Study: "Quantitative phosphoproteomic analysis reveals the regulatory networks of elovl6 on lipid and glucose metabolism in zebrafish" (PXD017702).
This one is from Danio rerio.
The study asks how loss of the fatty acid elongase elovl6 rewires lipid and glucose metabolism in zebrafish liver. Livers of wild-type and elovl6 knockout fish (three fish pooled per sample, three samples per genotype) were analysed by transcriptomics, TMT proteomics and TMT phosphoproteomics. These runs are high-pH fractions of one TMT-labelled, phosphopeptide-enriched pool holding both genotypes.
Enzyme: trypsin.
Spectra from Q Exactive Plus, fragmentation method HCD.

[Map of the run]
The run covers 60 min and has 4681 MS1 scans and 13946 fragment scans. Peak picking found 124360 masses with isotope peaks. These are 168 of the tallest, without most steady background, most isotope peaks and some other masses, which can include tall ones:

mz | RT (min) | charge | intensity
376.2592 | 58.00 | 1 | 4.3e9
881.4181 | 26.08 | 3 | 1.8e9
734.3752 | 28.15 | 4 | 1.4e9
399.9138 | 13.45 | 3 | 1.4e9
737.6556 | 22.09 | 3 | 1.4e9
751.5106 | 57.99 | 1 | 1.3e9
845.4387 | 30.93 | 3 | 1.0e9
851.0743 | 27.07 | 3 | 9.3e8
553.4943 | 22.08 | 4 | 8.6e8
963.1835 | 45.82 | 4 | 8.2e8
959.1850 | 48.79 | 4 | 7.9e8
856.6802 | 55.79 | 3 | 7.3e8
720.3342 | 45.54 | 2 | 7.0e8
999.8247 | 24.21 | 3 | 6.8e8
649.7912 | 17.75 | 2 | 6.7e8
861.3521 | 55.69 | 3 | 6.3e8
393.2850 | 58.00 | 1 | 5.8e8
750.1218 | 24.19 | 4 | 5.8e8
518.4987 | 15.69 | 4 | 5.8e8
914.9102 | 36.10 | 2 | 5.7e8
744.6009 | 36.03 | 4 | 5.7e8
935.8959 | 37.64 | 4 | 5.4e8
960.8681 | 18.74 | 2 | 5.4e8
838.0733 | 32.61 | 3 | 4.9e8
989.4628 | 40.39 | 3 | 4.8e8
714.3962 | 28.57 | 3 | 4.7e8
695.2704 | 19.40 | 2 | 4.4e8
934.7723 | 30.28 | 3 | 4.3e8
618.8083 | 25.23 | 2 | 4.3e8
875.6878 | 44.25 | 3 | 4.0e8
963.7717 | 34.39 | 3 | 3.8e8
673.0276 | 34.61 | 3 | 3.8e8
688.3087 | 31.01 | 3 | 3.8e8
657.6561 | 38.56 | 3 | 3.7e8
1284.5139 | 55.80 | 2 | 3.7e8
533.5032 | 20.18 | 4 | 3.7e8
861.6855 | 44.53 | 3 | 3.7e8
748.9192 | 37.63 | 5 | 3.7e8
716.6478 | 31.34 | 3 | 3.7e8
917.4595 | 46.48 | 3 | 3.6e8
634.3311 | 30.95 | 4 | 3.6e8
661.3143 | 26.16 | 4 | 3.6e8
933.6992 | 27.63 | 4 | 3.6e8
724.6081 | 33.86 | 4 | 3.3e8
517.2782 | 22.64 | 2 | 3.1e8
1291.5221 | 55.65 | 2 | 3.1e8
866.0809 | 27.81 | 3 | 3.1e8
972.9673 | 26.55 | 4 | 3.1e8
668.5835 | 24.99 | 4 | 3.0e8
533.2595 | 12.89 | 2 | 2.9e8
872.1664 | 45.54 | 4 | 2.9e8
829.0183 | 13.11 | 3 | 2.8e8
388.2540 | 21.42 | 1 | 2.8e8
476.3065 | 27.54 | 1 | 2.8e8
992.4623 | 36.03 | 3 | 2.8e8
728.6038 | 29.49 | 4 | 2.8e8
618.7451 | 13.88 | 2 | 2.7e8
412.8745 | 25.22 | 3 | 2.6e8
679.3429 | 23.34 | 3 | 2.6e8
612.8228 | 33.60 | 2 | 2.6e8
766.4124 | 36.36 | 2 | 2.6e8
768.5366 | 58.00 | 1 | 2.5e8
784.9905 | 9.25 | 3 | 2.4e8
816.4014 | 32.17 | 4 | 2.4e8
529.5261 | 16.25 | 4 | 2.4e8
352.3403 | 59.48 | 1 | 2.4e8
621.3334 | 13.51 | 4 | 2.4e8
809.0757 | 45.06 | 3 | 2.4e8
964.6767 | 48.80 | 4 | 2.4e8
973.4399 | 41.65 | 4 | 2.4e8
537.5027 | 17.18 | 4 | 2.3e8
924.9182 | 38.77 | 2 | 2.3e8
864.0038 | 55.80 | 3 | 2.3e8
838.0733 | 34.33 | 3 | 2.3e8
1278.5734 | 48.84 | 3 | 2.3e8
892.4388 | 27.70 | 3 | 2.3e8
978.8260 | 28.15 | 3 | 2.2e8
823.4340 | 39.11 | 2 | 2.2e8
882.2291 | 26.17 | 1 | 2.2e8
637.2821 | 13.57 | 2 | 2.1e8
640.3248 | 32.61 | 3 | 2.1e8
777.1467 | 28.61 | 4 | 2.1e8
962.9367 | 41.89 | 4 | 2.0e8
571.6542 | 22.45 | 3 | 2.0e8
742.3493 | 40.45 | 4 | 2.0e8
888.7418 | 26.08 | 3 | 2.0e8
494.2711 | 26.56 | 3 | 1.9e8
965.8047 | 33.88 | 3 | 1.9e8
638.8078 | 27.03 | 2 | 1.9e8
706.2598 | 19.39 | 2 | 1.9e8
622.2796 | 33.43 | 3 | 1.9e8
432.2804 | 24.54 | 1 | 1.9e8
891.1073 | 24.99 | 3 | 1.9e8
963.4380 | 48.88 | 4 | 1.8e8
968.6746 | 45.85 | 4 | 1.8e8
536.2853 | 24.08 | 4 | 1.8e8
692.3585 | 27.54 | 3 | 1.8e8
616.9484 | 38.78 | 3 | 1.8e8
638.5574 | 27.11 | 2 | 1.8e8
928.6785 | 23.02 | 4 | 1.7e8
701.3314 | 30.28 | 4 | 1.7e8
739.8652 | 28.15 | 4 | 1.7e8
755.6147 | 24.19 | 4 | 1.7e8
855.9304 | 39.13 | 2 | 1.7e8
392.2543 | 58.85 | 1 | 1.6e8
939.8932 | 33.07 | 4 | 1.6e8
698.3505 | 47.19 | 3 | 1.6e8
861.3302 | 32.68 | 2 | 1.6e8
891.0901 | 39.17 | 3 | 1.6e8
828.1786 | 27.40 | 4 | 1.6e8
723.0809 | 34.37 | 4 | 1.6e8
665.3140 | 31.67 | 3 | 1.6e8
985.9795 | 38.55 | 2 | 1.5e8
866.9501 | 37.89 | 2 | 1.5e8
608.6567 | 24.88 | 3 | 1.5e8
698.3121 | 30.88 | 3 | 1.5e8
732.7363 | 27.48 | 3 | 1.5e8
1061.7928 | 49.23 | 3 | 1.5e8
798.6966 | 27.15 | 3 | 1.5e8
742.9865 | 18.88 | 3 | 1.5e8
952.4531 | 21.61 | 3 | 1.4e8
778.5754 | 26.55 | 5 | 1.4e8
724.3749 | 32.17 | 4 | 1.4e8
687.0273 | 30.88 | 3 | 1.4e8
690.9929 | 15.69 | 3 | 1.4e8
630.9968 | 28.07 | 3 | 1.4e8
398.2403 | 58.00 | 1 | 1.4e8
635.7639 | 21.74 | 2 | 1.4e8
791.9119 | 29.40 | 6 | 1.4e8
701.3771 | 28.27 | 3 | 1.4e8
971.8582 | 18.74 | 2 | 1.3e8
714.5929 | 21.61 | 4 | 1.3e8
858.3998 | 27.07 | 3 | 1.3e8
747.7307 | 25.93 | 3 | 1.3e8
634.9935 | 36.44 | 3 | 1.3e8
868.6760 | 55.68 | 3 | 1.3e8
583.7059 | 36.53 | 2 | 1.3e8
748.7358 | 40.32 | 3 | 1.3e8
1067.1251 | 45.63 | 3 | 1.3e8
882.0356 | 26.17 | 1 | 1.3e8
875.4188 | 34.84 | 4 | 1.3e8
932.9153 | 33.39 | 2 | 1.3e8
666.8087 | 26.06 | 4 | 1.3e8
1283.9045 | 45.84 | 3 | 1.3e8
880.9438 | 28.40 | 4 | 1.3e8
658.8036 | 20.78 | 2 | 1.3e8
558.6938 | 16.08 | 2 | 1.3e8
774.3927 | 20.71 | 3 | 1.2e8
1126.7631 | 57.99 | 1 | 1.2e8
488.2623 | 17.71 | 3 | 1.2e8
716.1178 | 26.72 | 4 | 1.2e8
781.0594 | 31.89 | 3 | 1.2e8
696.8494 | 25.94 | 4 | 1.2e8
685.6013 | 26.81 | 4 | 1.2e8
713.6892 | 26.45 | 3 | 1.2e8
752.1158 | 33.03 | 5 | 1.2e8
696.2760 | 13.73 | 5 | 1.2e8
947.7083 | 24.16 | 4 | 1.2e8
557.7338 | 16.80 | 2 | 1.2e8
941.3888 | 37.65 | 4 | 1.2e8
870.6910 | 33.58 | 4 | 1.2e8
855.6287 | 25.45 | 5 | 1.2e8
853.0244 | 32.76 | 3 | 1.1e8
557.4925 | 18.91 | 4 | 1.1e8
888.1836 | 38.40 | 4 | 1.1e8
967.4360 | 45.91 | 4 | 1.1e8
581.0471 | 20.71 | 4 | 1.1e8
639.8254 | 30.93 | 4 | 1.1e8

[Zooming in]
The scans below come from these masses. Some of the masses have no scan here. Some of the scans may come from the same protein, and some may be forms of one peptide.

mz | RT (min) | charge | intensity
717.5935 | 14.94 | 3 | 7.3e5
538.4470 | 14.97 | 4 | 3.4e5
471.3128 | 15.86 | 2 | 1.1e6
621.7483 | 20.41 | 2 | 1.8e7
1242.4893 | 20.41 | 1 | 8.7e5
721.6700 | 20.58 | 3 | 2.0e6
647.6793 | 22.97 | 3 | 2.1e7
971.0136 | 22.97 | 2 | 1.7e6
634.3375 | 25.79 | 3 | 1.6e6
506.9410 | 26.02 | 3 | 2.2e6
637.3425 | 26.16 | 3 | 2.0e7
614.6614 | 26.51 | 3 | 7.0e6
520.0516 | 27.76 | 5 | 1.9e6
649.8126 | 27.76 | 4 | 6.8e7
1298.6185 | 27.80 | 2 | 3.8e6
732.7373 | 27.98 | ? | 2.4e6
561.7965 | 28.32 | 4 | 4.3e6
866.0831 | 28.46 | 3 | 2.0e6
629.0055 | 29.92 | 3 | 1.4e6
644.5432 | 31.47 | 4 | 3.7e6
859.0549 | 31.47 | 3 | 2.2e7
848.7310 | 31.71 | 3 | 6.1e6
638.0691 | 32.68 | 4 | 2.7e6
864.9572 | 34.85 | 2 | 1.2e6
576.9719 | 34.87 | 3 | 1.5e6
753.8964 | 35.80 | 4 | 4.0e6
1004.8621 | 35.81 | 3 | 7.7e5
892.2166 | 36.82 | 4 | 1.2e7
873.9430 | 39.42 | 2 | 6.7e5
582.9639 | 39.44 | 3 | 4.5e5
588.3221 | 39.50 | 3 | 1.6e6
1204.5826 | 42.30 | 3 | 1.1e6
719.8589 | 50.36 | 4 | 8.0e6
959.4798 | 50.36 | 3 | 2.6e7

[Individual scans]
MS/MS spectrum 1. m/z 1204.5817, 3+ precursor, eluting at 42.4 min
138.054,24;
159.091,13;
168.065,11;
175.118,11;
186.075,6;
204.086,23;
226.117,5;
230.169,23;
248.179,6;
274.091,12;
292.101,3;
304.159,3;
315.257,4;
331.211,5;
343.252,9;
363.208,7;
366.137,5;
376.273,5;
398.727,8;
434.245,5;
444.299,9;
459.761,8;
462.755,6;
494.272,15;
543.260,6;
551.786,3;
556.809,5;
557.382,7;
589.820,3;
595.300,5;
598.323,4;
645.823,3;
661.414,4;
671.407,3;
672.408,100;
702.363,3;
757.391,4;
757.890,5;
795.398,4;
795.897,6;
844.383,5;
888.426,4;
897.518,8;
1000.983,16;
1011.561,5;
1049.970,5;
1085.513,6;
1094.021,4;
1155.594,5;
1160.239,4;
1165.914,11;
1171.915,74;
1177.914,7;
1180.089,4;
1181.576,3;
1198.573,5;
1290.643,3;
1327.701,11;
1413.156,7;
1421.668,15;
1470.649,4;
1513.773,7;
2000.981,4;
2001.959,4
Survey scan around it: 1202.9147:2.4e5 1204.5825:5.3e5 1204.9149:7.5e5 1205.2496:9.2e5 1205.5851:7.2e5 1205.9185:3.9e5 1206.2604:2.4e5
Peptide call: [TMT6plex]-LTLDPQNTTNWPQGEGELTSDS[Phospho]QEK[TMT6plex]ER
How sure: 0.99
Runners-up: none in contention
Source protein: G-protein coupled receptor 39 (gpr39, A0A8M1PCV4)
Peaks accounted for:
b4+ 672.41
precursor-H3PO4+++ 1171.92
whole tag 230.17
y16-H3PO4++ 1000.98
y6-H3PO4++ 494.27
y23-H3PO4++ 1421.67
immonium W 159.09
y1+ 175.12
b10+ 1327.70
b1+ 343.25
b2+ 444.30
b6+ 897.52
y5++ 459.76
b11+ 1513.77
b3+ 557.38
y6++ 543.26
y6+ 1085.51
y12-H3PO4++ M+1 795.90
internal PQ 226.12
y16++ 1049.97
b7+ 1011.56
y12++ 844.38
precursor-H2O+++ 1198.57
y8-H3PO4++ 595.30
y3++ 331.21
y14-H3PO4++ 888.43
y17-H3PO4++ 1094.02
y12-H3PO4++ 795.40
a1+ 315.26
y3+ 661.41
y23++ 1470.65
y10-H3PO4++ 702.36
y2+ 304.16
y9-H3PO4++ 645.82
y7-H3PO4++ 551.79
y9-H3PO4+ 1290.64

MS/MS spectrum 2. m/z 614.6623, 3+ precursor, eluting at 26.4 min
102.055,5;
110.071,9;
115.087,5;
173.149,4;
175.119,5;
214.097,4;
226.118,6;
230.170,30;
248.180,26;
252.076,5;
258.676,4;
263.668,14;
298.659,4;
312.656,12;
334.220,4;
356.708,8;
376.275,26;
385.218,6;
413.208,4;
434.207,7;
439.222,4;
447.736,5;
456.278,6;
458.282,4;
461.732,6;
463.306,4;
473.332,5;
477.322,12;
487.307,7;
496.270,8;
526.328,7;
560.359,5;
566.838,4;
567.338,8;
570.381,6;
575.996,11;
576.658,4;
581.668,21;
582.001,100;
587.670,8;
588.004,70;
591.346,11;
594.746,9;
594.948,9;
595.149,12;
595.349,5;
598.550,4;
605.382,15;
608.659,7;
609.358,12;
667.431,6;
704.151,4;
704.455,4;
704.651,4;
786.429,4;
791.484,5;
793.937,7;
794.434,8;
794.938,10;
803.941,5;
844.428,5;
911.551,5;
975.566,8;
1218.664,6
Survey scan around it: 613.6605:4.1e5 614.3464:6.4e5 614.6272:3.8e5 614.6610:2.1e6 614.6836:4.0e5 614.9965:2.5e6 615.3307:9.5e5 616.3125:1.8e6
Peptide call: [TMT6plex]-GRT[Phospho]WGPSSVQTK[TMT6plex]
How sure: 0.99
Runners-up: none in contention
Source protein: Mitogen-activated protein kinase kinase kinase (map3k21, A0A2R8RXI8)
Peaks accounted for:
precursor-H3PO4+++ 582.00
whole tag 230.17
y1+ 376.28
y3+ 605.38
b3-H3PO4++ 263.67
y2+ 477.32
b3++ 312.66
b4-H3PO4++ 356.71
y7+ 975.57
b5++ 434.21
precursor-H2O+++ 608.66
b3-H3PO4+ 526.33
y9+ 1218.66
b5-H3PO4++ 385.22
y5+ 791.48
y4+ 704.46

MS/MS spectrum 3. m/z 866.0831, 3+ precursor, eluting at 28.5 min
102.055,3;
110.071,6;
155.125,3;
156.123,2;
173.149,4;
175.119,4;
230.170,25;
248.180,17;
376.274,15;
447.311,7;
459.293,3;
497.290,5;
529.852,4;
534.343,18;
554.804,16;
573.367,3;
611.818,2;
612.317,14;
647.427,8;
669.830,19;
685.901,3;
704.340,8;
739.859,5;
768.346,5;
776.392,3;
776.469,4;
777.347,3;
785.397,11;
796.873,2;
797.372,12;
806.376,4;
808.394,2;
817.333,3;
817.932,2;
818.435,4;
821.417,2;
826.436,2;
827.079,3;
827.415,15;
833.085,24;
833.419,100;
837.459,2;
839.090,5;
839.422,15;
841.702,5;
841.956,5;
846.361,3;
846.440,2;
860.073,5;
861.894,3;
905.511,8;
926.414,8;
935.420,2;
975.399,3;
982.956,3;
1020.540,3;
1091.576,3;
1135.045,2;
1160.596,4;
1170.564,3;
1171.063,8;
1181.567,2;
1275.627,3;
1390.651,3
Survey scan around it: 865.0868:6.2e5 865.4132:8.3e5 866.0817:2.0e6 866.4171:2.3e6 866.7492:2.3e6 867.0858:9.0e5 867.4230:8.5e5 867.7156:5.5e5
Peptide call: [TMT6plex]-GGK[TMT6plex]YEDDDS[Phospho]ADEEISAK[TMT6plex]
How sure: 0.99
Runners-up: none in contention
Source protein: Protein KRI1 homolog (kri1, Q6DRJ4)
Peaks accounted for:
precursor-H3PO4+++ 833.42
whole tag 230.17
b8++ 669.83
y3+ 534.34
b6++ 554.80
y1+ 376.27
b7++ 612.32
b11-H3PO4++ 797.37
y6+ 905.51
b13-H3PO4++ 926.41
b9-H3PO4++ 704.34
y4+ 647.43
y2+ 447.31
b5++ 497.29
precursor-H2O+++ 860.07
b10-H3PO4++ 739.86
y5+ 776.47
y9-H3PO4+ 1160.60
b12-H3PO4++ 861.89
y7+ 1020.54
y8+ 1091.58
b11++ 846.36
y11-H3PO4+ 1390.65
immonium E 102.06
y10-H3PO4+ 1275.63
b14-H3PO4++ 982.96
b13++ 975.40

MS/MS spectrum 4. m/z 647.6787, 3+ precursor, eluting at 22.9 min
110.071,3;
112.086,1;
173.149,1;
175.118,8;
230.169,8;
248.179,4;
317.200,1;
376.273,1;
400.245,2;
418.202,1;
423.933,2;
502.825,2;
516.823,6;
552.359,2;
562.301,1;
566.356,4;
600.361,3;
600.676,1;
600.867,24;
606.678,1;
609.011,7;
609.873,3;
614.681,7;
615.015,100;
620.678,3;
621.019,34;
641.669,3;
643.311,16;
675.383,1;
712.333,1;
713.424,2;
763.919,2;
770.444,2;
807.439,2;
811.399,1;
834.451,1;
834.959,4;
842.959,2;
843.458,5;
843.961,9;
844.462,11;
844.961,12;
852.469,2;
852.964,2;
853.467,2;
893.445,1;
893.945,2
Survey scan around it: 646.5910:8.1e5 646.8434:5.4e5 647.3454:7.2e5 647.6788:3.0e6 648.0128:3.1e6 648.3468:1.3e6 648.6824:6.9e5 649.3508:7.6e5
Peptide call: [TMT6plex]-SSTGLK[TMT6plex]VS[Phospho]PQNER
How sure: 0.99
Runners-up: none in contention
Source protein: DNA repair protein XRCC1 (xrcc1, F1QXI2)
Peaks accounted for:
precursor-H3PO4+++ 615.02
b8-H3PO4++ 600.87
y5+ 643.31
whole tag 230.17
y1+ 175.12
b6++ 516.82
b7++ 566.36
b12-H3PO4++ 834.96
precursor-H2O+++ 641.67
y12-H3PO4++ 763.92
b11-H3PO4++ 770.44
b10-H3PO4++ 713.42
b1+ 317.20
b5+ 675.38
immonium R-NH3 112.09
y7-H3PO4+ 811.40
y3+ 418.20
b4+ 562.30
y6-H3PO4+ 712.33

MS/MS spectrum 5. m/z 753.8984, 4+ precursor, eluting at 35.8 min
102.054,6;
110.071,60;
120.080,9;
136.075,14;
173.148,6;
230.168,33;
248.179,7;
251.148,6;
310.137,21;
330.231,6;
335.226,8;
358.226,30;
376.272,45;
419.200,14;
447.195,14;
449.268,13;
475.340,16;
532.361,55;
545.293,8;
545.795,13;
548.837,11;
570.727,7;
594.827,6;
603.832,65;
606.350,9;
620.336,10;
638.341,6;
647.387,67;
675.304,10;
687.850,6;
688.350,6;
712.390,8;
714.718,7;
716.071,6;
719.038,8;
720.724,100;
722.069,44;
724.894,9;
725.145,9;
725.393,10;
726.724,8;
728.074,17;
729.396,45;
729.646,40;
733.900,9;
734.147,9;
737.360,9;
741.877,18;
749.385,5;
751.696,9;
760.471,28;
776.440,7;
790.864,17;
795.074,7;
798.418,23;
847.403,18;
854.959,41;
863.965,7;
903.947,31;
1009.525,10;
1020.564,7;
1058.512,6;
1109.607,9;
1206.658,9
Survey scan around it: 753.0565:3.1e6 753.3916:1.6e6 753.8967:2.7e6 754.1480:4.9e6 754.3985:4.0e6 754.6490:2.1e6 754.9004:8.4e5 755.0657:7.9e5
Peptide call: [TMT6plex]-QPNS[Phospho]K[TMT6plex]EDNEILPPDHLN[Deamidated]GVK[TMT6plex]
How sure: 0.90
Runners-up: none in contention
Source protein: 45 kDa calcium-binding protein (sdf4, Q7ZUC2)
Peaks accounted for:
y4+ 647.39
y9++ 603.83
immonium H 110.07
y3+ 532.36
precursor-H3PO4++++ 729.40
y1+ 376.27
b11-H3PO4++ 854.96
precursor-H3PO4++++ M+1 729.65
whole tag 230.17
b11++ 903.95
b1+ 358.23
y5+ 760.47
b10-H3PO4++ 798.42
internal PPD 310.14
b9-H3PO4++ 741.88
b10++ 847.40
b9++ 790.86
y2+ 475.34
internal PPDH 447.20
y6++ 449.27
internal PPDHLN[Deamidated] 675.30
b14-H3PO4++ 1009.53
b7-H3PO4++ 620.34
y9+ 1206.66
y8+ 1109.61
b15+++ 751.70
b14++ 1058.51
y9-H2O++ 594.83
immonium E 102.05
b4-H3PO4+ 638.34
a1+ 330.23
internal HL 251.15
precursor-H2O++++ 749.39

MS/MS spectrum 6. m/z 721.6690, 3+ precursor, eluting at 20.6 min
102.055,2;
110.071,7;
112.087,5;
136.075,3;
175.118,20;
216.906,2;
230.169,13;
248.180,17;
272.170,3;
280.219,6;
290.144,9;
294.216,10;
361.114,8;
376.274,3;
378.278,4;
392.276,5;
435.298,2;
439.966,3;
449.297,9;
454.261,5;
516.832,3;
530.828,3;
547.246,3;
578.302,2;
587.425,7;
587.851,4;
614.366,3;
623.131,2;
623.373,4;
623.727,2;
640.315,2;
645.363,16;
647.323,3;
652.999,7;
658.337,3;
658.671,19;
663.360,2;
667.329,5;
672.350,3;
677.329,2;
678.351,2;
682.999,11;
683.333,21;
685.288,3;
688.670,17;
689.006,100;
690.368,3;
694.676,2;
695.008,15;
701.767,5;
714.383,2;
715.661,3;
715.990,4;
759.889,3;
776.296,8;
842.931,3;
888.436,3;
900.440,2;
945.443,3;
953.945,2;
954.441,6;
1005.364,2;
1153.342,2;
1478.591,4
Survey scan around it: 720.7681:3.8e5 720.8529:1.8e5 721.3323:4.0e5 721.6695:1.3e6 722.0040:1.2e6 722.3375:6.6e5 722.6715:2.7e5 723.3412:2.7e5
Peptide call: [TMT6plex]-K[TMT6plex]PVNYNDC[Carbamidomethyl]S[Phospho]QEDR
How sure: 0.99
Runners-up: none in contention
Source protein: Chromodomain helicase DNA-binding protein 4b (chd4b, F1RBT2)
Peaks accounted for:
precursor-H3PO4+++ 689.01
y1+ 175.12
b7++ 645.36
whole tag 230.17
b1++ 294.22
b4++ 449.30
y2+ 290.14
y6-H3PO4+ 776.30
b1+ 587.43
immonium R-NH3 112.09
b3++ 392.28
y12-H3PO4+ 1478.59
b6++ 587.85
precursor-NH3+++ 715.99
y4+ 547.25
b9-H3PO4++ 759.89
b5++ 530.83
immonium Y 136.08
b11-H3PO4++ 888.44
precursor-H2O+++ 715.66
immonium E 102.06
y8-H3PO4+ 1005.36

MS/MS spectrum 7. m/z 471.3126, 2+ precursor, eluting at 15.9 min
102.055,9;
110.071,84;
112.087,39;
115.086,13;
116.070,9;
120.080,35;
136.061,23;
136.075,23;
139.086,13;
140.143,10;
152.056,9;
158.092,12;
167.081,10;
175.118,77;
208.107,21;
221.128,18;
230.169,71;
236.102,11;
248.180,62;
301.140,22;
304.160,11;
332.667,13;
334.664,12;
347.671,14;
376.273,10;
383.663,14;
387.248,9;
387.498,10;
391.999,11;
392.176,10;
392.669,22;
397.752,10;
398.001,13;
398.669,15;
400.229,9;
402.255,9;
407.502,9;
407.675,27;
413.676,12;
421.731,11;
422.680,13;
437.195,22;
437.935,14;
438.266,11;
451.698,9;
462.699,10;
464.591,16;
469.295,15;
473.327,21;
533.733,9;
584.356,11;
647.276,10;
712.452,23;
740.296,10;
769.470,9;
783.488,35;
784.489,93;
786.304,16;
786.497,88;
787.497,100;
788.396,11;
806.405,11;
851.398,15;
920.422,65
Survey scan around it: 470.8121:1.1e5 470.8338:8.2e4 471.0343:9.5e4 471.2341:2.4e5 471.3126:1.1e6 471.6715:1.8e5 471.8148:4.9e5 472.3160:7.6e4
Peptide call: unknown

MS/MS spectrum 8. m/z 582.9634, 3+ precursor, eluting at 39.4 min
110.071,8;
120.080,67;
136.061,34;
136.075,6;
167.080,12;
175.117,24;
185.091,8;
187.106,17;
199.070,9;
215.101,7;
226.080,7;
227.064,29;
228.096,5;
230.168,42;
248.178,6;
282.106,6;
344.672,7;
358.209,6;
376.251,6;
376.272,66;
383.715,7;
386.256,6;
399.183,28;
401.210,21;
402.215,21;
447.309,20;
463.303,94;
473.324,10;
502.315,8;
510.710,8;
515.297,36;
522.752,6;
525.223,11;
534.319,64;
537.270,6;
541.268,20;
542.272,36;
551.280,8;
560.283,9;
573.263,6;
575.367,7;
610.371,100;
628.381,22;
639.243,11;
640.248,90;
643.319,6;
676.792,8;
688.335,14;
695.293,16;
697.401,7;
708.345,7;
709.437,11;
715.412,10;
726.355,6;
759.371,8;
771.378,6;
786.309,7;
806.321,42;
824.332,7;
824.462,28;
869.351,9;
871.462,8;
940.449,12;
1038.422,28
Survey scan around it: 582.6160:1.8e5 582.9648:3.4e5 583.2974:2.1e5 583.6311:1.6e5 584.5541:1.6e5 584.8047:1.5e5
Peptide call: [TMT6plex]-S[Phospho]GADPSVDVFSK[TMT6plex]
How sure: 0.99
Runners-up: none in contention
Source protein: non-specific serine/threonine protein kinase (aak1a, A0A8M2BFD5)
Peaks accounted for:
y3+ 610.37
y2+ 463.30
b4+ 640.25
immonium F 120.08
y1+ 376.27
b6-H2O+ 806.32
whole tag 230.17
b4-H3PO4+ 542.27
b8+ 1038.42
internal DPSV 399.18
y5+ 824.46
internal SV 187.11
b8-H3PO4+ 940.45
internal PS-H2O 167.08
y4+ 709.44
b3+ 525.22
internal PS 185.09
b6+ 824.33
internal VD 215.10
b6-H3PO4+ 726.36

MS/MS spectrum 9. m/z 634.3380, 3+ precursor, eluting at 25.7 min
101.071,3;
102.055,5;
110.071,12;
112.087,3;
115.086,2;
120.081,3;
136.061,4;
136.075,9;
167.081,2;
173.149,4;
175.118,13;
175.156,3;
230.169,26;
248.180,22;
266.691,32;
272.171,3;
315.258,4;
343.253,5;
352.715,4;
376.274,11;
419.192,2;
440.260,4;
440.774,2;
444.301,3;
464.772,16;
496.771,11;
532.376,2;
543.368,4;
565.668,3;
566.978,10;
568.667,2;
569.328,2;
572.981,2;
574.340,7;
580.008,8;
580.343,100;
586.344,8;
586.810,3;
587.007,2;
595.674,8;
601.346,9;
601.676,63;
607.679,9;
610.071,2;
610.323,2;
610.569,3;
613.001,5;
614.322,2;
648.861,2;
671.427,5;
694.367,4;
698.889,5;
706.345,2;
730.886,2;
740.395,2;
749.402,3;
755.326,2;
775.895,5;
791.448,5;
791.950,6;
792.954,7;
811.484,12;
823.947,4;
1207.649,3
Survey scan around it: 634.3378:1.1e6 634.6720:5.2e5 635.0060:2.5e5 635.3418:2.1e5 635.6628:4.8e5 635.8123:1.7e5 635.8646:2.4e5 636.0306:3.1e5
Peptide call: [TMT6plex]-ITVQAS[Phospho]PTM[Oxidation]DK[TMT6plex]R
How sure: 0.75
Runners-up: none in contention
Source protein: Mitogen-activated protein kinase kinase kinase (map3k21, A0A2R8RXI8), if the peptide is right
Peaks accounted for:
precursor-H3PO4+++ 601.68
y2++ 266.69
whole tag 230.17
y6-CH4SO++ 464.77
y1+ 175.12
b6-H3PO4+ 811.48
y6++ 496.77
b1+ 343.25
b4+ 671.43
precursor-CH4SO+++ 613.00
b3+ 543.37
a1+ 315.26
immonium Q 101.07
immonium R-NH3 112.09
b2+ 444.30
y2+ 532.38
y11-H3PO4++ 730.89

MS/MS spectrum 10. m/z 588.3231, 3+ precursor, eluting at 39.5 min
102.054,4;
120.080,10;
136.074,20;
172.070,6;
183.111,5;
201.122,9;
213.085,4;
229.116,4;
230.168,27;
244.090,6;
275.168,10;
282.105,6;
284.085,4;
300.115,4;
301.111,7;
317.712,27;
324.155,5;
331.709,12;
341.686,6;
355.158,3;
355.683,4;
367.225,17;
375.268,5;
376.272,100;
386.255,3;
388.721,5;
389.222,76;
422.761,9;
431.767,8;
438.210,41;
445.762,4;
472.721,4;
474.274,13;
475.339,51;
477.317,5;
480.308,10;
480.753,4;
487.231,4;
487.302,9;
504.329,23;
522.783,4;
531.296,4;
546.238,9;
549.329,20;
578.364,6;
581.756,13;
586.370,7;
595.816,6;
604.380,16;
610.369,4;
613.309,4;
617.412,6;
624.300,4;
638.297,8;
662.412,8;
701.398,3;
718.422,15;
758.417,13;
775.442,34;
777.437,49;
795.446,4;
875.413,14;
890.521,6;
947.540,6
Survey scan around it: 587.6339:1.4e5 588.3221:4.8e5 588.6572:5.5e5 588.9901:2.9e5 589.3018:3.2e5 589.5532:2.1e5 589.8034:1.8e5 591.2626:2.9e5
Peptide call: [TMT6plex]-HLS[Phospho]IDIGNEVK[TMT6plex]
How sure: 0.99
Runners-up: none in contention
Source protein: BET1 homolog (bet1, Q6IQT6)
Peaks accounted for:
y1+ 376.27
b5-H3PO4++ 389.22
y2+ 475.34
b5-H3PO4+ 777.44
b5++ 438.21
y5+ 775.44
whole tag 230.17
b3-H3PO4+ 549.33
b1+ 367.23
y3+ 604.38
y4+ 718.42
b5+ 875.41
y5-NH3+ 758.42
b7-H3PO4++ 474.27
b4-H3PO4++ 331.71
b3-H3PO4++ 275.17
b2+ 480.31
internal ID-CO 201.12
b4-H3PO4+ 662.41
y3-H2O+ 586.37
internal GNE 301.11
b6-H3PO4+ 890.52
internal GN 172.07
internal NE 244.09
b7-H3PO4+ 947.54
b9-H3PO4++ 595.82
b3++ 324.16
b6-H3PO4++ 445.76
internal ID 229.12
b8-H3PO4++ 531.30
immonium E 102.05
y4-NH3+ 701.40

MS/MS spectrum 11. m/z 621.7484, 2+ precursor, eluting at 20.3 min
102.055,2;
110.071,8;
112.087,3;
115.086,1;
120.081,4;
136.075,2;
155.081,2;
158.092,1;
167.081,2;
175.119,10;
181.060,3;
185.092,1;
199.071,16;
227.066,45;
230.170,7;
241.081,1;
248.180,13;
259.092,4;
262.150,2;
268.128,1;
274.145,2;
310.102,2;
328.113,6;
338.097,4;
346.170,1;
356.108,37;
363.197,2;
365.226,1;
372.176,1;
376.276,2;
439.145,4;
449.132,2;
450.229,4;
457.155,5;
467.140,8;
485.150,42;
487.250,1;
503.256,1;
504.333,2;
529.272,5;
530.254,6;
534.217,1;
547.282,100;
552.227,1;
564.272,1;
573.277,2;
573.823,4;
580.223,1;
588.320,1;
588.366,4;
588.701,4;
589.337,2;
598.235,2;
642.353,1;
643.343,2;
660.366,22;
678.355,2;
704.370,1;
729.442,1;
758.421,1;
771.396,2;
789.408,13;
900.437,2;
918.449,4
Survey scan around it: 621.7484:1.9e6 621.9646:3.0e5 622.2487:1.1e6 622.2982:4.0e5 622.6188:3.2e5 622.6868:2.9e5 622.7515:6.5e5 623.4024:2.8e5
Peptide call: [Acetyl]-S[Phospho]DEELPSTSR
How sure: 0.99
Runners-up: none in contention
Source protein: Probable global transcription activator SNF2L1 (smarca1, A5WUY4)
Peaks accounted for:
y5+ 547.28
b2-H3PO4+ 227.07
b4-H3PO4+ 485.15
b3-H3PO4+ 356.11
y6+ 660.37
y7+ 789.41
y1+ 175.12
y5-NH3+ 530.25
y5-H2O+ 529.27
y4+ 450.23
y8+ 918.45
internal EE 259.09
immonium R-NH3 112.09
internal PS-H2O 167.08
y2+ 262.15
immonium E 102.06
y5++ 274.15
y7-H2O+ 771.40
y3+ 363.20
y6-NH3+ 643.34
b5-H3PO4+ 598.24
y8-H2O+ 900.44
internal EEL 372.18
y3-NH3+ 346.17
y6-H2O+ 642.35
internal EE-H2O 241.08
y1-NH3+ 158.09
internal PS 185.09

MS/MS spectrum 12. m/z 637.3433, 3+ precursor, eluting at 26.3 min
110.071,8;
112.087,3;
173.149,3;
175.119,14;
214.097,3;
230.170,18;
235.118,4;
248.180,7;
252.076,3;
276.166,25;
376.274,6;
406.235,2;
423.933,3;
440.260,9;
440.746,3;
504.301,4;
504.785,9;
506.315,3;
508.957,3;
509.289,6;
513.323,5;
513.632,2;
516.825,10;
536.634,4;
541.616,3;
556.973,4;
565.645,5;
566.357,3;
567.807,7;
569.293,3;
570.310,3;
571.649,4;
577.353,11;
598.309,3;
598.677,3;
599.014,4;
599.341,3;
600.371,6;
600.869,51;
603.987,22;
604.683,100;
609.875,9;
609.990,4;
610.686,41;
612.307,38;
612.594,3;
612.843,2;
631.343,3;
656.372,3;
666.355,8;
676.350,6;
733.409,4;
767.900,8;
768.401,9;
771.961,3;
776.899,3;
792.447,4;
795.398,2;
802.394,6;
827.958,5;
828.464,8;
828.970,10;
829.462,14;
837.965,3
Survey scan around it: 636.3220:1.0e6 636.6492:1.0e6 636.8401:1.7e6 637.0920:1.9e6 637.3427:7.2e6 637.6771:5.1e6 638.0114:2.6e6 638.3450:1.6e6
Peptide call: unknown

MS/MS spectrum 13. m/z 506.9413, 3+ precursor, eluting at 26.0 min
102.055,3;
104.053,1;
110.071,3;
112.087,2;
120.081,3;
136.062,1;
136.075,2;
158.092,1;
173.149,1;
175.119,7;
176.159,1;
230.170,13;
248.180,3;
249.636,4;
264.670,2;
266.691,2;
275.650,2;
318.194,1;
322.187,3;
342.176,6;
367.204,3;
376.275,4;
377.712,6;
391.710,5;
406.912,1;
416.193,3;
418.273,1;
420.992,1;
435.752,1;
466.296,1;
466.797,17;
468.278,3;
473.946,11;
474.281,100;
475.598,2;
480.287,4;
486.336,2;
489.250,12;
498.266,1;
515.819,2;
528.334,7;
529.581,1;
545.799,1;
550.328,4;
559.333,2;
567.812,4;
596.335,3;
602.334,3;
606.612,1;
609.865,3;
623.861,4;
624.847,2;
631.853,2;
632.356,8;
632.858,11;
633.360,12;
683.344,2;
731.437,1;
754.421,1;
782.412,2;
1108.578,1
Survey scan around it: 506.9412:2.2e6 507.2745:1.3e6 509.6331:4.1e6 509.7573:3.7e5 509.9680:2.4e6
Peptide call: [TMT6plex]-SGDIAK[TMT6plex]S[Phospho]FR
How sure: 0.70
Runners-up: none in contention
Source protein: Plastin-3 (pls3, Q6DG81), if the peptide is right
Peaks accounted for:
precursor-H3PO4+++ 474.28
y6-H3PO4++ 466.80
whole tag 230.17
b3+ 489.25
y1+ 175.12
b7-H3PO4++ 550.33
b8-H3PO4++ 623.86
immonium F 120.08
y2+ 322.19
b4+ 602.33
b6++ 515.82
immonium R-NH3 112.09
y1-NH3+ 158.09

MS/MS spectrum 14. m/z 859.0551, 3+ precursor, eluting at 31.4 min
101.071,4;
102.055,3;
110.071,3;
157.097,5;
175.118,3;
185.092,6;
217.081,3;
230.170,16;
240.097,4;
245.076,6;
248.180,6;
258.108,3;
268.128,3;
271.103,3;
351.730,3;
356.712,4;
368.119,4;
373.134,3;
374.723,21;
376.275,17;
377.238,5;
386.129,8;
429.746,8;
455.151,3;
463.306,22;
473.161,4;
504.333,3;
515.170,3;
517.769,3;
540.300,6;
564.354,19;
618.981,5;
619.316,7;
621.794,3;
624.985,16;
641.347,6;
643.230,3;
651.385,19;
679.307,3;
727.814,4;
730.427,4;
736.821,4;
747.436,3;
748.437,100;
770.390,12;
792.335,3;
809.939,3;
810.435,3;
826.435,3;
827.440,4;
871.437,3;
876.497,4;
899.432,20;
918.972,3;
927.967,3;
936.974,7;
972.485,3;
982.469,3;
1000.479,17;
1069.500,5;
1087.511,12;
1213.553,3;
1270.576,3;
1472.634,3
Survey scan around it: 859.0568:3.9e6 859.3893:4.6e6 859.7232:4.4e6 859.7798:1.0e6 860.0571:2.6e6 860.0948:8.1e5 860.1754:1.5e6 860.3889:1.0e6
Peptide call: [TMT6plex]-FYTEETSGS[Phospho]GSDEQPSTSK[TMT6plex]
How sure: 0.70
Runners-up: [TMT6plex]-FYTEETSGSGS[Phospho]DEQPSTSK[TMT6plex] (0.25); [TMT6plex]-FYTEETS[Phospho]GSGSDEQPSTSK[TMT6plex] (0.05)
Source protein: Protein KRI1 homolog (kri1, Q6DRJ4)
Peaks accounted for (best match):
y5+ 748.44
y2+ 463.31
y5++ 374.72
b5+ 899.43
y3+ 564.35
y4+ 651.39
y1+ 376.28
b6+ 1000.48
whole tag 230.17
b7+ 1087.51
b4+ 770.39
y6-H2O++ 429.75
internal DE 245.08
internal PS 185.09
b3+ 641.35
b2+ 540.30
internal PS-CO 157.10
b1+ 377.24
b7-H2O+ 1069.50
y6+ 876.50
y5-H2O+ 730.43
immonium Q 101.07
internal EQ-H2O 240.10
b9-H3PO4+ 1213.55
immonium E 102.06
b6-H2O+ 982.47
internal EQ 258.11
b10-H3PO4+ 1270.58
internal DEQ 373.13
b12-H3PO4+ 1472.63
a5+ 871.44
internal DE-CO 217.08
a6+ 972.49

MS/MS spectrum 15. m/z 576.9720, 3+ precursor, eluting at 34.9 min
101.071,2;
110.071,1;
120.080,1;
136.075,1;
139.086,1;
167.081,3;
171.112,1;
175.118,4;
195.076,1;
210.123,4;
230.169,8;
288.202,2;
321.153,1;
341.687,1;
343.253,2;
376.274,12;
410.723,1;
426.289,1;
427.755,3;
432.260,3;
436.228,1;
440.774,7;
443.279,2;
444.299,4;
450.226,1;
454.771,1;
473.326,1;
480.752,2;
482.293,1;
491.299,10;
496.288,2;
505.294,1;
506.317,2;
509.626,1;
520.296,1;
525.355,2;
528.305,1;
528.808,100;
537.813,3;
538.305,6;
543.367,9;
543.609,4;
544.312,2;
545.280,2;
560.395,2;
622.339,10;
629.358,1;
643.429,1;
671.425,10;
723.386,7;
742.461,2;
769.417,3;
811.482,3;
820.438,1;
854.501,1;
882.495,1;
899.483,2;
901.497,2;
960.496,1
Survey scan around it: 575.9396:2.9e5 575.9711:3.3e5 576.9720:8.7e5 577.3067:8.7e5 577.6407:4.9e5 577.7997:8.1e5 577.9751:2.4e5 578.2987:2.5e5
Peptide call: [TMT6plex]-ITVQAS[Phospho]PTMDK[TMT6plex]
How sure: 0.99
Runners-up: none in contention
Source protein: Mitogen-activated protein kinase kinase kinase (map3k21, A0A2R8RXI8)
Peaks accounted for:
y1+ 376.27
b4+ 671.43
y3+ 622.34
y2+ 491.30
b3+ 543.37
whole tag 230.17
y4+ 723.39
b2+ 444.30
b6-H3PO4+ 811.48
immonium Q 101.07
b1+ 343.25
y7-H3PO4++ 480.75
b5+ 742.46
precursor-H3PO4+++ 544.31
b3-H2O+ 525.36
a4+ 643.43
y5++ 410.72
y7-H3PO4+ 960.50
b2-H2O+ 426.29
y5+ 820.44

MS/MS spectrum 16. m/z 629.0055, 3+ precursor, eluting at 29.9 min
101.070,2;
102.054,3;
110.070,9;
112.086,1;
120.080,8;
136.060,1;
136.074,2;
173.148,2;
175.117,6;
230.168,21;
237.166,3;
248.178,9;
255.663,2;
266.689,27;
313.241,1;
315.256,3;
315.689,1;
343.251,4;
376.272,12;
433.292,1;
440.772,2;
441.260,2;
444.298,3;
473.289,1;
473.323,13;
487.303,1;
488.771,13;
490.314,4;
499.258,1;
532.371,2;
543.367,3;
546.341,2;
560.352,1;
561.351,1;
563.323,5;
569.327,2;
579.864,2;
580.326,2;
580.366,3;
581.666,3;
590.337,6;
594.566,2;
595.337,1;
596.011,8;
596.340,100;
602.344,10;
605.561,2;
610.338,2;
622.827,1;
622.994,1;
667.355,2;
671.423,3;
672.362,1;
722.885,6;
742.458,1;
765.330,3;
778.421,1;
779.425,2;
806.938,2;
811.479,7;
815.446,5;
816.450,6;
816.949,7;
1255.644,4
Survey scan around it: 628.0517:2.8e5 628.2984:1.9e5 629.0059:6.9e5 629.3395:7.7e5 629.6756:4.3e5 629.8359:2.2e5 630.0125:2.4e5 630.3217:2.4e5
Against scan 15, this peptide measures about 156.10 Da heavier. Shared peaks include that scan's b1+, b2+, b3+, b4+ and b5+. Moved by the same mass, divided by the ion's charge: that scan's y1+ to 532.37 (y2+ here), y5++ to 488.77 (y6++ here).
Peptide call: [TMT6plex]-ITVQAS[Phospho]PTMDK[TMT6plex]R
How sure: 0.95
Runners-up: none in contention
Source protein: Mitogen-activated protein kinase kinase kinase (map3k21, A0A2R8RXI8)
Peaks accounted for:
precursor-H3PO4+++ 596.34
y2++ 266.69
whole tag 230.17
y6++ 488.77
b6-H3PO4+ 811.48
y1+ 175.12
y11-H3PO4++ 722.89
b1+ 343.25
b10-H3PO4+ 1255.64
b4+ 671.42
b3+ 543.37
b2+ 444.30
a1+ 315.26
y2+ 532.37
immonium Q 101.07
y10-H3PO4++ 672.36
b5+ 742.46
precursor-H2O+++ 622.99
immonium R-NH3 112.09
y3-NH3++ 315.69
y9-H3PO4++ 622.83
internal DK[TMT6plex] 473.29

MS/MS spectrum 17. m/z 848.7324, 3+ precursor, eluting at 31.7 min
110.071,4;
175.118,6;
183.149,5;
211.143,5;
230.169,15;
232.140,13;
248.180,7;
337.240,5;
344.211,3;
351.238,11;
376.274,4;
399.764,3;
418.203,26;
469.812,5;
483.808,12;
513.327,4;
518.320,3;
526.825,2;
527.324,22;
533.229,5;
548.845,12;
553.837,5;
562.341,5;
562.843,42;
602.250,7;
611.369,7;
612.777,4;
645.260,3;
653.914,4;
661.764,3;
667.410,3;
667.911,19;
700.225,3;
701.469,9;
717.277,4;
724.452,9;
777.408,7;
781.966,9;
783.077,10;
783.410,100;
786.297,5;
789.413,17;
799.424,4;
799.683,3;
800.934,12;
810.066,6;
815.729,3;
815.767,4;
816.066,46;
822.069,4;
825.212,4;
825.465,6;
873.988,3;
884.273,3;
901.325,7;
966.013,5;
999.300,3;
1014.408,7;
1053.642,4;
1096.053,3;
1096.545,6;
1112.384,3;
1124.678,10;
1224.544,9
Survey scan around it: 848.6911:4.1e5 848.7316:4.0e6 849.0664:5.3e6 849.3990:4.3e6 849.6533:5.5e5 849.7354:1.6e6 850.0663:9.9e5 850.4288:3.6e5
Peptide call: [TMT6plex]-NK[TMT6plex]PPASAPILDS[Phospho]DS[Phospho]DGEGR
How sure: 0.99
Runners-up: none in contention
Source protein: Rab-like protein 6 isoform X1 (rabl6a, A0AC58JND4)
Peaks accounted for:
precursor-H3PO4+++ 816.07
b7++ 562.84
y4+ 418.20
b6++ 527.32
b9++ 667.91
whole tag 230.17
y2+ 232.14
b5++ 483.81
b2++ 351.24
b7+ 1124.68
b11++ 781.97
b10++ 724.45
b2+ 701.47
y6-H3PO4+ 602.25
b8++ 611.37
y1+ 175.12
internal PI 211.14
internal PI-CO 183.15
y5+ 533.23
b7-H2O++ 553.84
b6+ 1053.64
y7-H3PO4+ 717.28
y12-H3PO4++ 661.76
b1+ 344.21
y8-H3PO4+ 884.27
b13-H3PO4++ 873.99
b3++ 399.76
y6+ 700.23
y10-H3PO4+ 1112.38
b6-H2O++ 518.32
y9-H3PO4+ 999.30

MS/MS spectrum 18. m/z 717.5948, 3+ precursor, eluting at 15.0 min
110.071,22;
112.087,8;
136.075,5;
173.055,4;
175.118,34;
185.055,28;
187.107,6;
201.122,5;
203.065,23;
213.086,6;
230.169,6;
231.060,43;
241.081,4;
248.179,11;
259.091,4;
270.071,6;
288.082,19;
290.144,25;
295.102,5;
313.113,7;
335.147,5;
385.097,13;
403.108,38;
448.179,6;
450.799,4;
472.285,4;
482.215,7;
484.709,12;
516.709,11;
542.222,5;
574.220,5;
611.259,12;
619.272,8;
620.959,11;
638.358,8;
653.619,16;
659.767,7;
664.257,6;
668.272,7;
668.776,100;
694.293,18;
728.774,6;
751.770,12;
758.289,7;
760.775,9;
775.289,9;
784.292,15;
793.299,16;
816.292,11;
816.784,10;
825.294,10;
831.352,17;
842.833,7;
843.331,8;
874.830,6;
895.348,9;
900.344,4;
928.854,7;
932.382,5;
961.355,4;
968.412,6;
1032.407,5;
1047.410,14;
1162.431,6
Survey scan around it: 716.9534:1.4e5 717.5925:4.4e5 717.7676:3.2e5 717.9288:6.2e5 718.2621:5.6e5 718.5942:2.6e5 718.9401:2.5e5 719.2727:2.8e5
Peptide call: DDGDVEEEDDHHM[Oxidation]EFC[Carbamidomethyl]R
How sure: 0.99
Runners-up: none in contention
Source protein: Chromodomain helicase DNA-binding protein 4b (chd4b, F1RBT2)
Peaks accounted for:
b2+ 231.06
b4+ 403.11
y1+ 175.12
a2+ 203.07
immonium H 110.07
b3+ 288.08
y5-CH4SO+ 694.29
y6-CH4SO+ 831.35
y12-CH4SO++ 793.30
b4-H2O+ 385.10
y7-CH4SO++ 484.71
y4+ 611.26
y11-H2O++ 751.77
y7++ 516.71
y12-H2O++ 816.29
y12++ 825.29
y12-NH3++ 816.78
y11++ 760.78
y6+ 895.35
y13-CH4SO++ M+1 843.33
immonium R-NH3 112.09
y5+ 758.29
y3+ 482.22
y13-CH4SO++ 842.83
y6++ 448.18
y7-CH4SO+ 968.41
b3-H2O+ 270.07
y11-CH4SO++ 728.77
y13++ 874.83
y8++ 574.22
y7+ 1032.41
y8-CH4SO++ 542.22
y2+ 335.15
internal EE 259.09
internal DG 173.06
internal EE-H2O 241.08

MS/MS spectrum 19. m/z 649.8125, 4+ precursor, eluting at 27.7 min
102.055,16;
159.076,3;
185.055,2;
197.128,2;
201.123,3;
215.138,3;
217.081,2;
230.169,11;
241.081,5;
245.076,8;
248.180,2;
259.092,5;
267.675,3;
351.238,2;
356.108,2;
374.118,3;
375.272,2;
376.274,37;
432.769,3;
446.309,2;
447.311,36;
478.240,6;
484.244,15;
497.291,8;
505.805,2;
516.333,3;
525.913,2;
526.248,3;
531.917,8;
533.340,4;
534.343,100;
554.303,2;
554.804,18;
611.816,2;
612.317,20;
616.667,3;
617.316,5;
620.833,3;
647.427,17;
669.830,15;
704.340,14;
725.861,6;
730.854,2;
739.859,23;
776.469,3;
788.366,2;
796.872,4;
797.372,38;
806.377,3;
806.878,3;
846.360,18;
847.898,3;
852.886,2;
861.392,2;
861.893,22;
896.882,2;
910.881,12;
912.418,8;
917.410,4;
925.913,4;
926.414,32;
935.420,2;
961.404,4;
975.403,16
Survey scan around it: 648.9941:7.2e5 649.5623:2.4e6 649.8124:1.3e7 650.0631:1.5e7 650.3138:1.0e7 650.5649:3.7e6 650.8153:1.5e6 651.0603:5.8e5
Same neutral mass as scan 3, at another charge. Shared peaks include that scan's b8++, b11++, b13++, y1+, y2+, y3+, y4+ and y5+.
Peptide call: [TMT6plex]-GGK[TMT6plex]YEDDDS[Phospho]ADEEISAK[TMT6plex]
How sure: 0.99
Runners-up: none in contention
Source protein: Protein KRI1 homolog (kri1, Q6DRJ4)
Peaks accounted for:
y3+ 534.34
b11-H3PO4++ 797.37
y1+ 376.27
y2+ 447.31
b13-H3PO4++ 926.41
b10-H3PO4++ 739.86
b12-H3PO4++ 861.89
b7++ 612.32
b6++ 554.80
b11++ 846.36
y4+ 647.43
b13++ 975.40
immonium E 102.06
b8++ 669.83
b9-H3PO4++ 704.34
b12++ 910.88
whole tag 230.17
internal ED 245.08
b5++ 497.29
internal EE-H2O 241.08
internal EE 259.09
y5+ 776.47
internal IS 201.12
internal SA 159.08
y3-H2O+ 516.33
internal DEE 374.12
y3++ 267.68
b4++ 432.77
b3++ 351.24
internal DEE-H2O 356.11
internal ED-CO 217.08

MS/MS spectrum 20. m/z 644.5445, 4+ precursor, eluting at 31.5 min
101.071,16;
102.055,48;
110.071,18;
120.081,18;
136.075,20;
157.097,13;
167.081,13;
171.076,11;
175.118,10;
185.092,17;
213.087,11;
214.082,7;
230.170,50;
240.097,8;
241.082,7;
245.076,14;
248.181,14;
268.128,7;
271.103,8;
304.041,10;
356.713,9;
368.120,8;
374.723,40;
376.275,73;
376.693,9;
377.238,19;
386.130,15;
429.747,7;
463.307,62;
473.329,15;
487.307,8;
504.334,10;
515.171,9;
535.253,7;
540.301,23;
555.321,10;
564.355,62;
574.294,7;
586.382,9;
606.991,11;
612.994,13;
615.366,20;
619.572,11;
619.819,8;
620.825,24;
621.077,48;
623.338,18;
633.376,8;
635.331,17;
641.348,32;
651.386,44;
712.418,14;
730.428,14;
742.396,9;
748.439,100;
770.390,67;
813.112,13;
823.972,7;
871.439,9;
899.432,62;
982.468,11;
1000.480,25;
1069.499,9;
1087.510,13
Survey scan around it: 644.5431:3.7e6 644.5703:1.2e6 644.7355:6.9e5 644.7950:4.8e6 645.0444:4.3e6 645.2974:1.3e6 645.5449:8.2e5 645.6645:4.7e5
Peptide call: [TMT6plex]-FYTEETSGS[Phospho]GSDEQPSTSK[TMT6plex]
How sure: 0.45
Runners-up: [TMT6plex]-FYTEETSGSGS[Phospho]DEQPSTSK[TMT6plex] (0.40); [TMT6plex]-FYTEETS[Phospho]GSGSDEQPSTSK[TMT6plex] (0.15)
Source protein: Protein KRI1 homolog (kri1, Q6DRJ4)
Peaks accounted for (best match):
y5+ 748.44
y1+ 376.28
b4+ 770.39
y2+ 463.31
b5+ 899.43
y3+ 564.36
whole tag 230.17
immonium E 102.06
y4+ 651.39
y5++ 374.72
b3+ 641.35
b6+ 1000.48
b2+ 540.30
immonium Y 136.08
b1+ 377.24
immonium F 120.08
b3-H2O+ 623.34
internal PS 185.09
immonium Q 101.07
y5-H2O+ 730.43
internal DE 245.08
internal PS-CO 157.10
internal PS-H2O 167.08
b7+ 1087.51
b6-H2O+ 982.47
a4+ 742.40
b7-H2O+ 1069.50
a5+ 871.44
y4-H2O+ 633.38
y6-H2O++ 429.75

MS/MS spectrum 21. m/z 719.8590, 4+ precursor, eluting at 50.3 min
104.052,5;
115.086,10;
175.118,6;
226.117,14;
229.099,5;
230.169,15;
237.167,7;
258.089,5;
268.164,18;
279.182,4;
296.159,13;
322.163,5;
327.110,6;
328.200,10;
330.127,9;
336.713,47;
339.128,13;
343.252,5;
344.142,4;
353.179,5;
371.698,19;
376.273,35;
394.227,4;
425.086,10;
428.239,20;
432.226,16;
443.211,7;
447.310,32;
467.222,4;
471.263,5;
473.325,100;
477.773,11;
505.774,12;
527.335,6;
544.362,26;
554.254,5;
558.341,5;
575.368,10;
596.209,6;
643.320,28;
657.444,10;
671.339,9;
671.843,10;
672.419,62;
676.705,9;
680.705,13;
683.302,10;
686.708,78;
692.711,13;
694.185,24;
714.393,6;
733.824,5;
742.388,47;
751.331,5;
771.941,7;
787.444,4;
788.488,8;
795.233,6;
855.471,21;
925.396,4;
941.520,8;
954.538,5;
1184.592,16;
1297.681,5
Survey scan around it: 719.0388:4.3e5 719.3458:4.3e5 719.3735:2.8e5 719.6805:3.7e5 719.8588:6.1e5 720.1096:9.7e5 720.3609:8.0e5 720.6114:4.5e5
Peptide call: [TMT6plex]-SDPNVIVDDLLTPC[Carbamidomethyl]S[Phospho]PGDPQAK[TMT6plex]
How sure: 0.98
Runners-up: none in contention
Source protein: Vacuolar protein sorting-associated protein 4B isoform X1 (vps4b, A0AC58GK36)
Peaks accounted for:
y4+ 672.42
y4++ 336.71
b5+ 742.39
y1+ 376.27
y2+ 447.31
b4+ 643.32
internal PC[Carbamidomethyl]S[Phospho]PGD 694.19
b6+ 855.47
b9+ 1184.59
b2+ 432.23
whole tag 230.17
internal PQ 226.12
y8-H3PO4++ 505.77
y3+ 575.37
internal PC[Carbamidomethyl]S[Phospho] 425.09
y10++ 683.30
y4-NH3++ 328.20
internal VDD 330.13
y7+ 941.52
internal IVDD 443.21
a5+ 714.39
internal PC[Carbamidomethyl] 258.09
b7+ 954.54
b10+ 1297.68
y7++ 471.26
y11++ 733.82
y3-NH3+ 558.34
y5++ 394.23
y5+ 787.44
internal DDL 344.14

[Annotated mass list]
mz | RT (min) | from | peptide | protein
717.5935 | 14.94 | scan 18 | DDGDVEEEDDHHM[Oxidation]EFC[Carbamidomethyl]R | chd4b
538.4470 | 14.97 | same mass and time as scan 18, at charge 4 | DDGDVEEEDDHHM[Oxidation]EFC[Carbamidomethyl]R | chd4b
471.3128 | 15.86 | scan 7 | no label | -
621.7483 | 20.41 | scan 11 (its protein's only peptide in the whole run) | [Acetyl]-S[Phospho]DEELPSTSR | smarca1 (rests on one peptide)
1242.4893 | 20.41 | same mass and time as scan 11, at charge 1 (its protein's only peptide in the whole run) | [Acetyl]-S[Phospho]DEELPSTSR | smarca1 (rests on one peptide)
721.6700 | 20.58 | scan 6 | [TMT6plex]-K[TMT6plex]PVNYNDC[Carbamidomethyl]S[Phospho]QEDR | chd4b
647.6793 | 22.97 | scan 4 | [TMT6plex]-SSTGLK[TMT6plex]VS[Phospho]PQNER | xrcc1
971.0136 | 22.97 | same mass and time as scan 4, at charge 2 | [TMT6plex]-SSTGLK[TMT6plex]VS[Phospho]PQNER | xrcc1
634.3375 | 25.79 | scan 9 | [TMT6plex]-ITVQAS[Phospho]PTM[Oxidation]DK[TMT6plex]R (uncertain) | map3k21, if the peptide is right
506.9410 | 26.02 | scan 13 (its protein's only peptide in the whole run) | [TMT6plex]-SGDIAK[TMT6plex]S[Phospho]FR (uncertain) | pls3, if the peptide is right (rests on one peptide)
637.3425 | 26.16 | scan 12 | no label | -
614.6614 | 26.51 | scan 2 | [TMT6plex]-GRT[Phospho]WGPSSVQTK[TMT6plex] | map3k21
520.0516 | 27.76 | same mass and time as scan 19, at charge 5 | [TMT6plex]-GGK[TMT6plex]YEDDDS[Phospho]ADEEISAK[TMT6plex] | kri1
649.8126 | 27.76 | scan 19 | [TMT6plex]-GGK[TMT6plex]YEDDDS[Phospho]ADEEISAK[TMT6plex] | kri1
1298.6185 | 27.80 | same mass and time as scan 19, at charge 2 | [TMT6plex]-GGK[TMT6plex]YEDDDS[Phospho]ADEEISAK[TMT6plex] | kri1
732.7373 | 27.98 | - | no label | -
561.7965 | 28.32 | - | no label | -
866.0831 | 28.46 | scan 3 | [TMT6plex]-GGK[TMT6plex]YEDDDS[Phospho]ADEEISAK[TMT6plex] | kri1
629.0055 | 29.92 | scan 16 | [TMT6plex]-ITVQAS[Phospho]PTMDK[TMT6plex]R | map3k21
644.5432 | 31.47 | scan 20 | [TMT6plex]-FYTEETSGS[Phospho]GSDEQPSTSK[TMT6plex] (site uncertain) | kri1
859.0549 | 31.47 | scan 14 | [TMT6plex]-FYTEETSGS[Phospho]GSDEQPSTSK[TMT6plex] (site uncertain) | kri1
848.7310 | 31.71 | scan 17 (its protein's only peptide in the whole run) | [TMT6plex]-NK[TMT6plex]PPASAPILDS[Phospho]DS[Phospho]DGEGR | rabl6a (rests on one peptide)
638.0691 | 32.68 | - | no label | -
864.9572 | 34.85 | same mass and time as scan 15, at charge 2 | [TMT6plex]-ITVQAS[Phospho]PTMDK[TMT6plex] | map3k21
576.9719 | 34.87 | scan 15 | [TMT6plex]-ITVQAS[Phospho]PTMDK[TMT6plex] | map3k21
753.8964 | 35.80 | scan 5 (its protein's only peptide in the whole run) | [TMT6plex]-QPNS[Phospho]K[TMT6plex]EDNEILPPDHLN[Deamidated]GVK[TMT6plex] | sdf4 (rests on one peptide)
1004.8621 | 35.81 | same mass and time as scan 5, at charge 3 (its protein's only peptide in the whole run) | [TMT6plex]-QPNS[Phospho]K[TMT6plex]EDNEILPPDHLN[Deamidated]GVK[TMT6plex] | sdf4 (rests on one peptide)
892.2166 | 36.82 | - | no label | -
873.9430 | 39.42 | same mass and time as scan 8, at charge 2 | [TMT6plex]-S[Phospho]GADPSVDVFSK[TMT6plex] | aak1a
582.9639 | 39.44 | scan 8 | [TMT6plex]-S[Phospho]GADPSVDVFSK[TMT6plex] | aak1a
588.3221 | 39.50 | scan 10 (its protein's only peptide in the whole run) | [TMT6plex]-HLS[Phospho]IDIGNEVK[TMT6plex] | bet1 (rests on one peptide)
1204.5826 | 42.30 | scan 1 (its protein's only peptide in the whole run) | [TMT6plex]-LTLDPQNTTNWPQGEGELTSDS[Phospho]QEK[TMT6plex]ER | gpr39 (rests on one peptide)
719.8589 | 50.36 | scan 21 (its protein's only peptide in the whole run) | [TMT6plex]-SDPNVIVDDLLTPC[Carbamidomethyl]S[Phospho]PGDPQAK[TMT6plex] | vps4b (rests on one peptide)
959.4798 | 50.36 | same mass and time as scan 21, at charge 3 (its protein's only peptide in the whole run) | [TMT6plex]-SDPNVIVDDLLTPC[Carbamidomethyl]S[Phospho]PGDPQAK[TMT6plex] | vps4b (rests on one peptide)

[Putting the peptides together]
- Scans 2, 15 and 16: 3 peptides of Mitogen-activated protein kinase kinase kinase (map3k21, A0A2R8RXI8). These scans cover residues 509-520 and 611-622 of its 1017 residues. Scan 9 may belong here too.
- Scans 3, 14, 19 and 20: 2 peptides of Protein KRI1 homolog (kri1, Q6DRJ4). These scans cover residues 82-100 and 120-136 of its 765 residues.
- Scans 6 and 18: 2 peptides of Chromodomain helicase DNA-binding protein 4b (chd4b, F1RBT2). These scans cover residues 445-461 and 1347-1359 of its 1953 residues.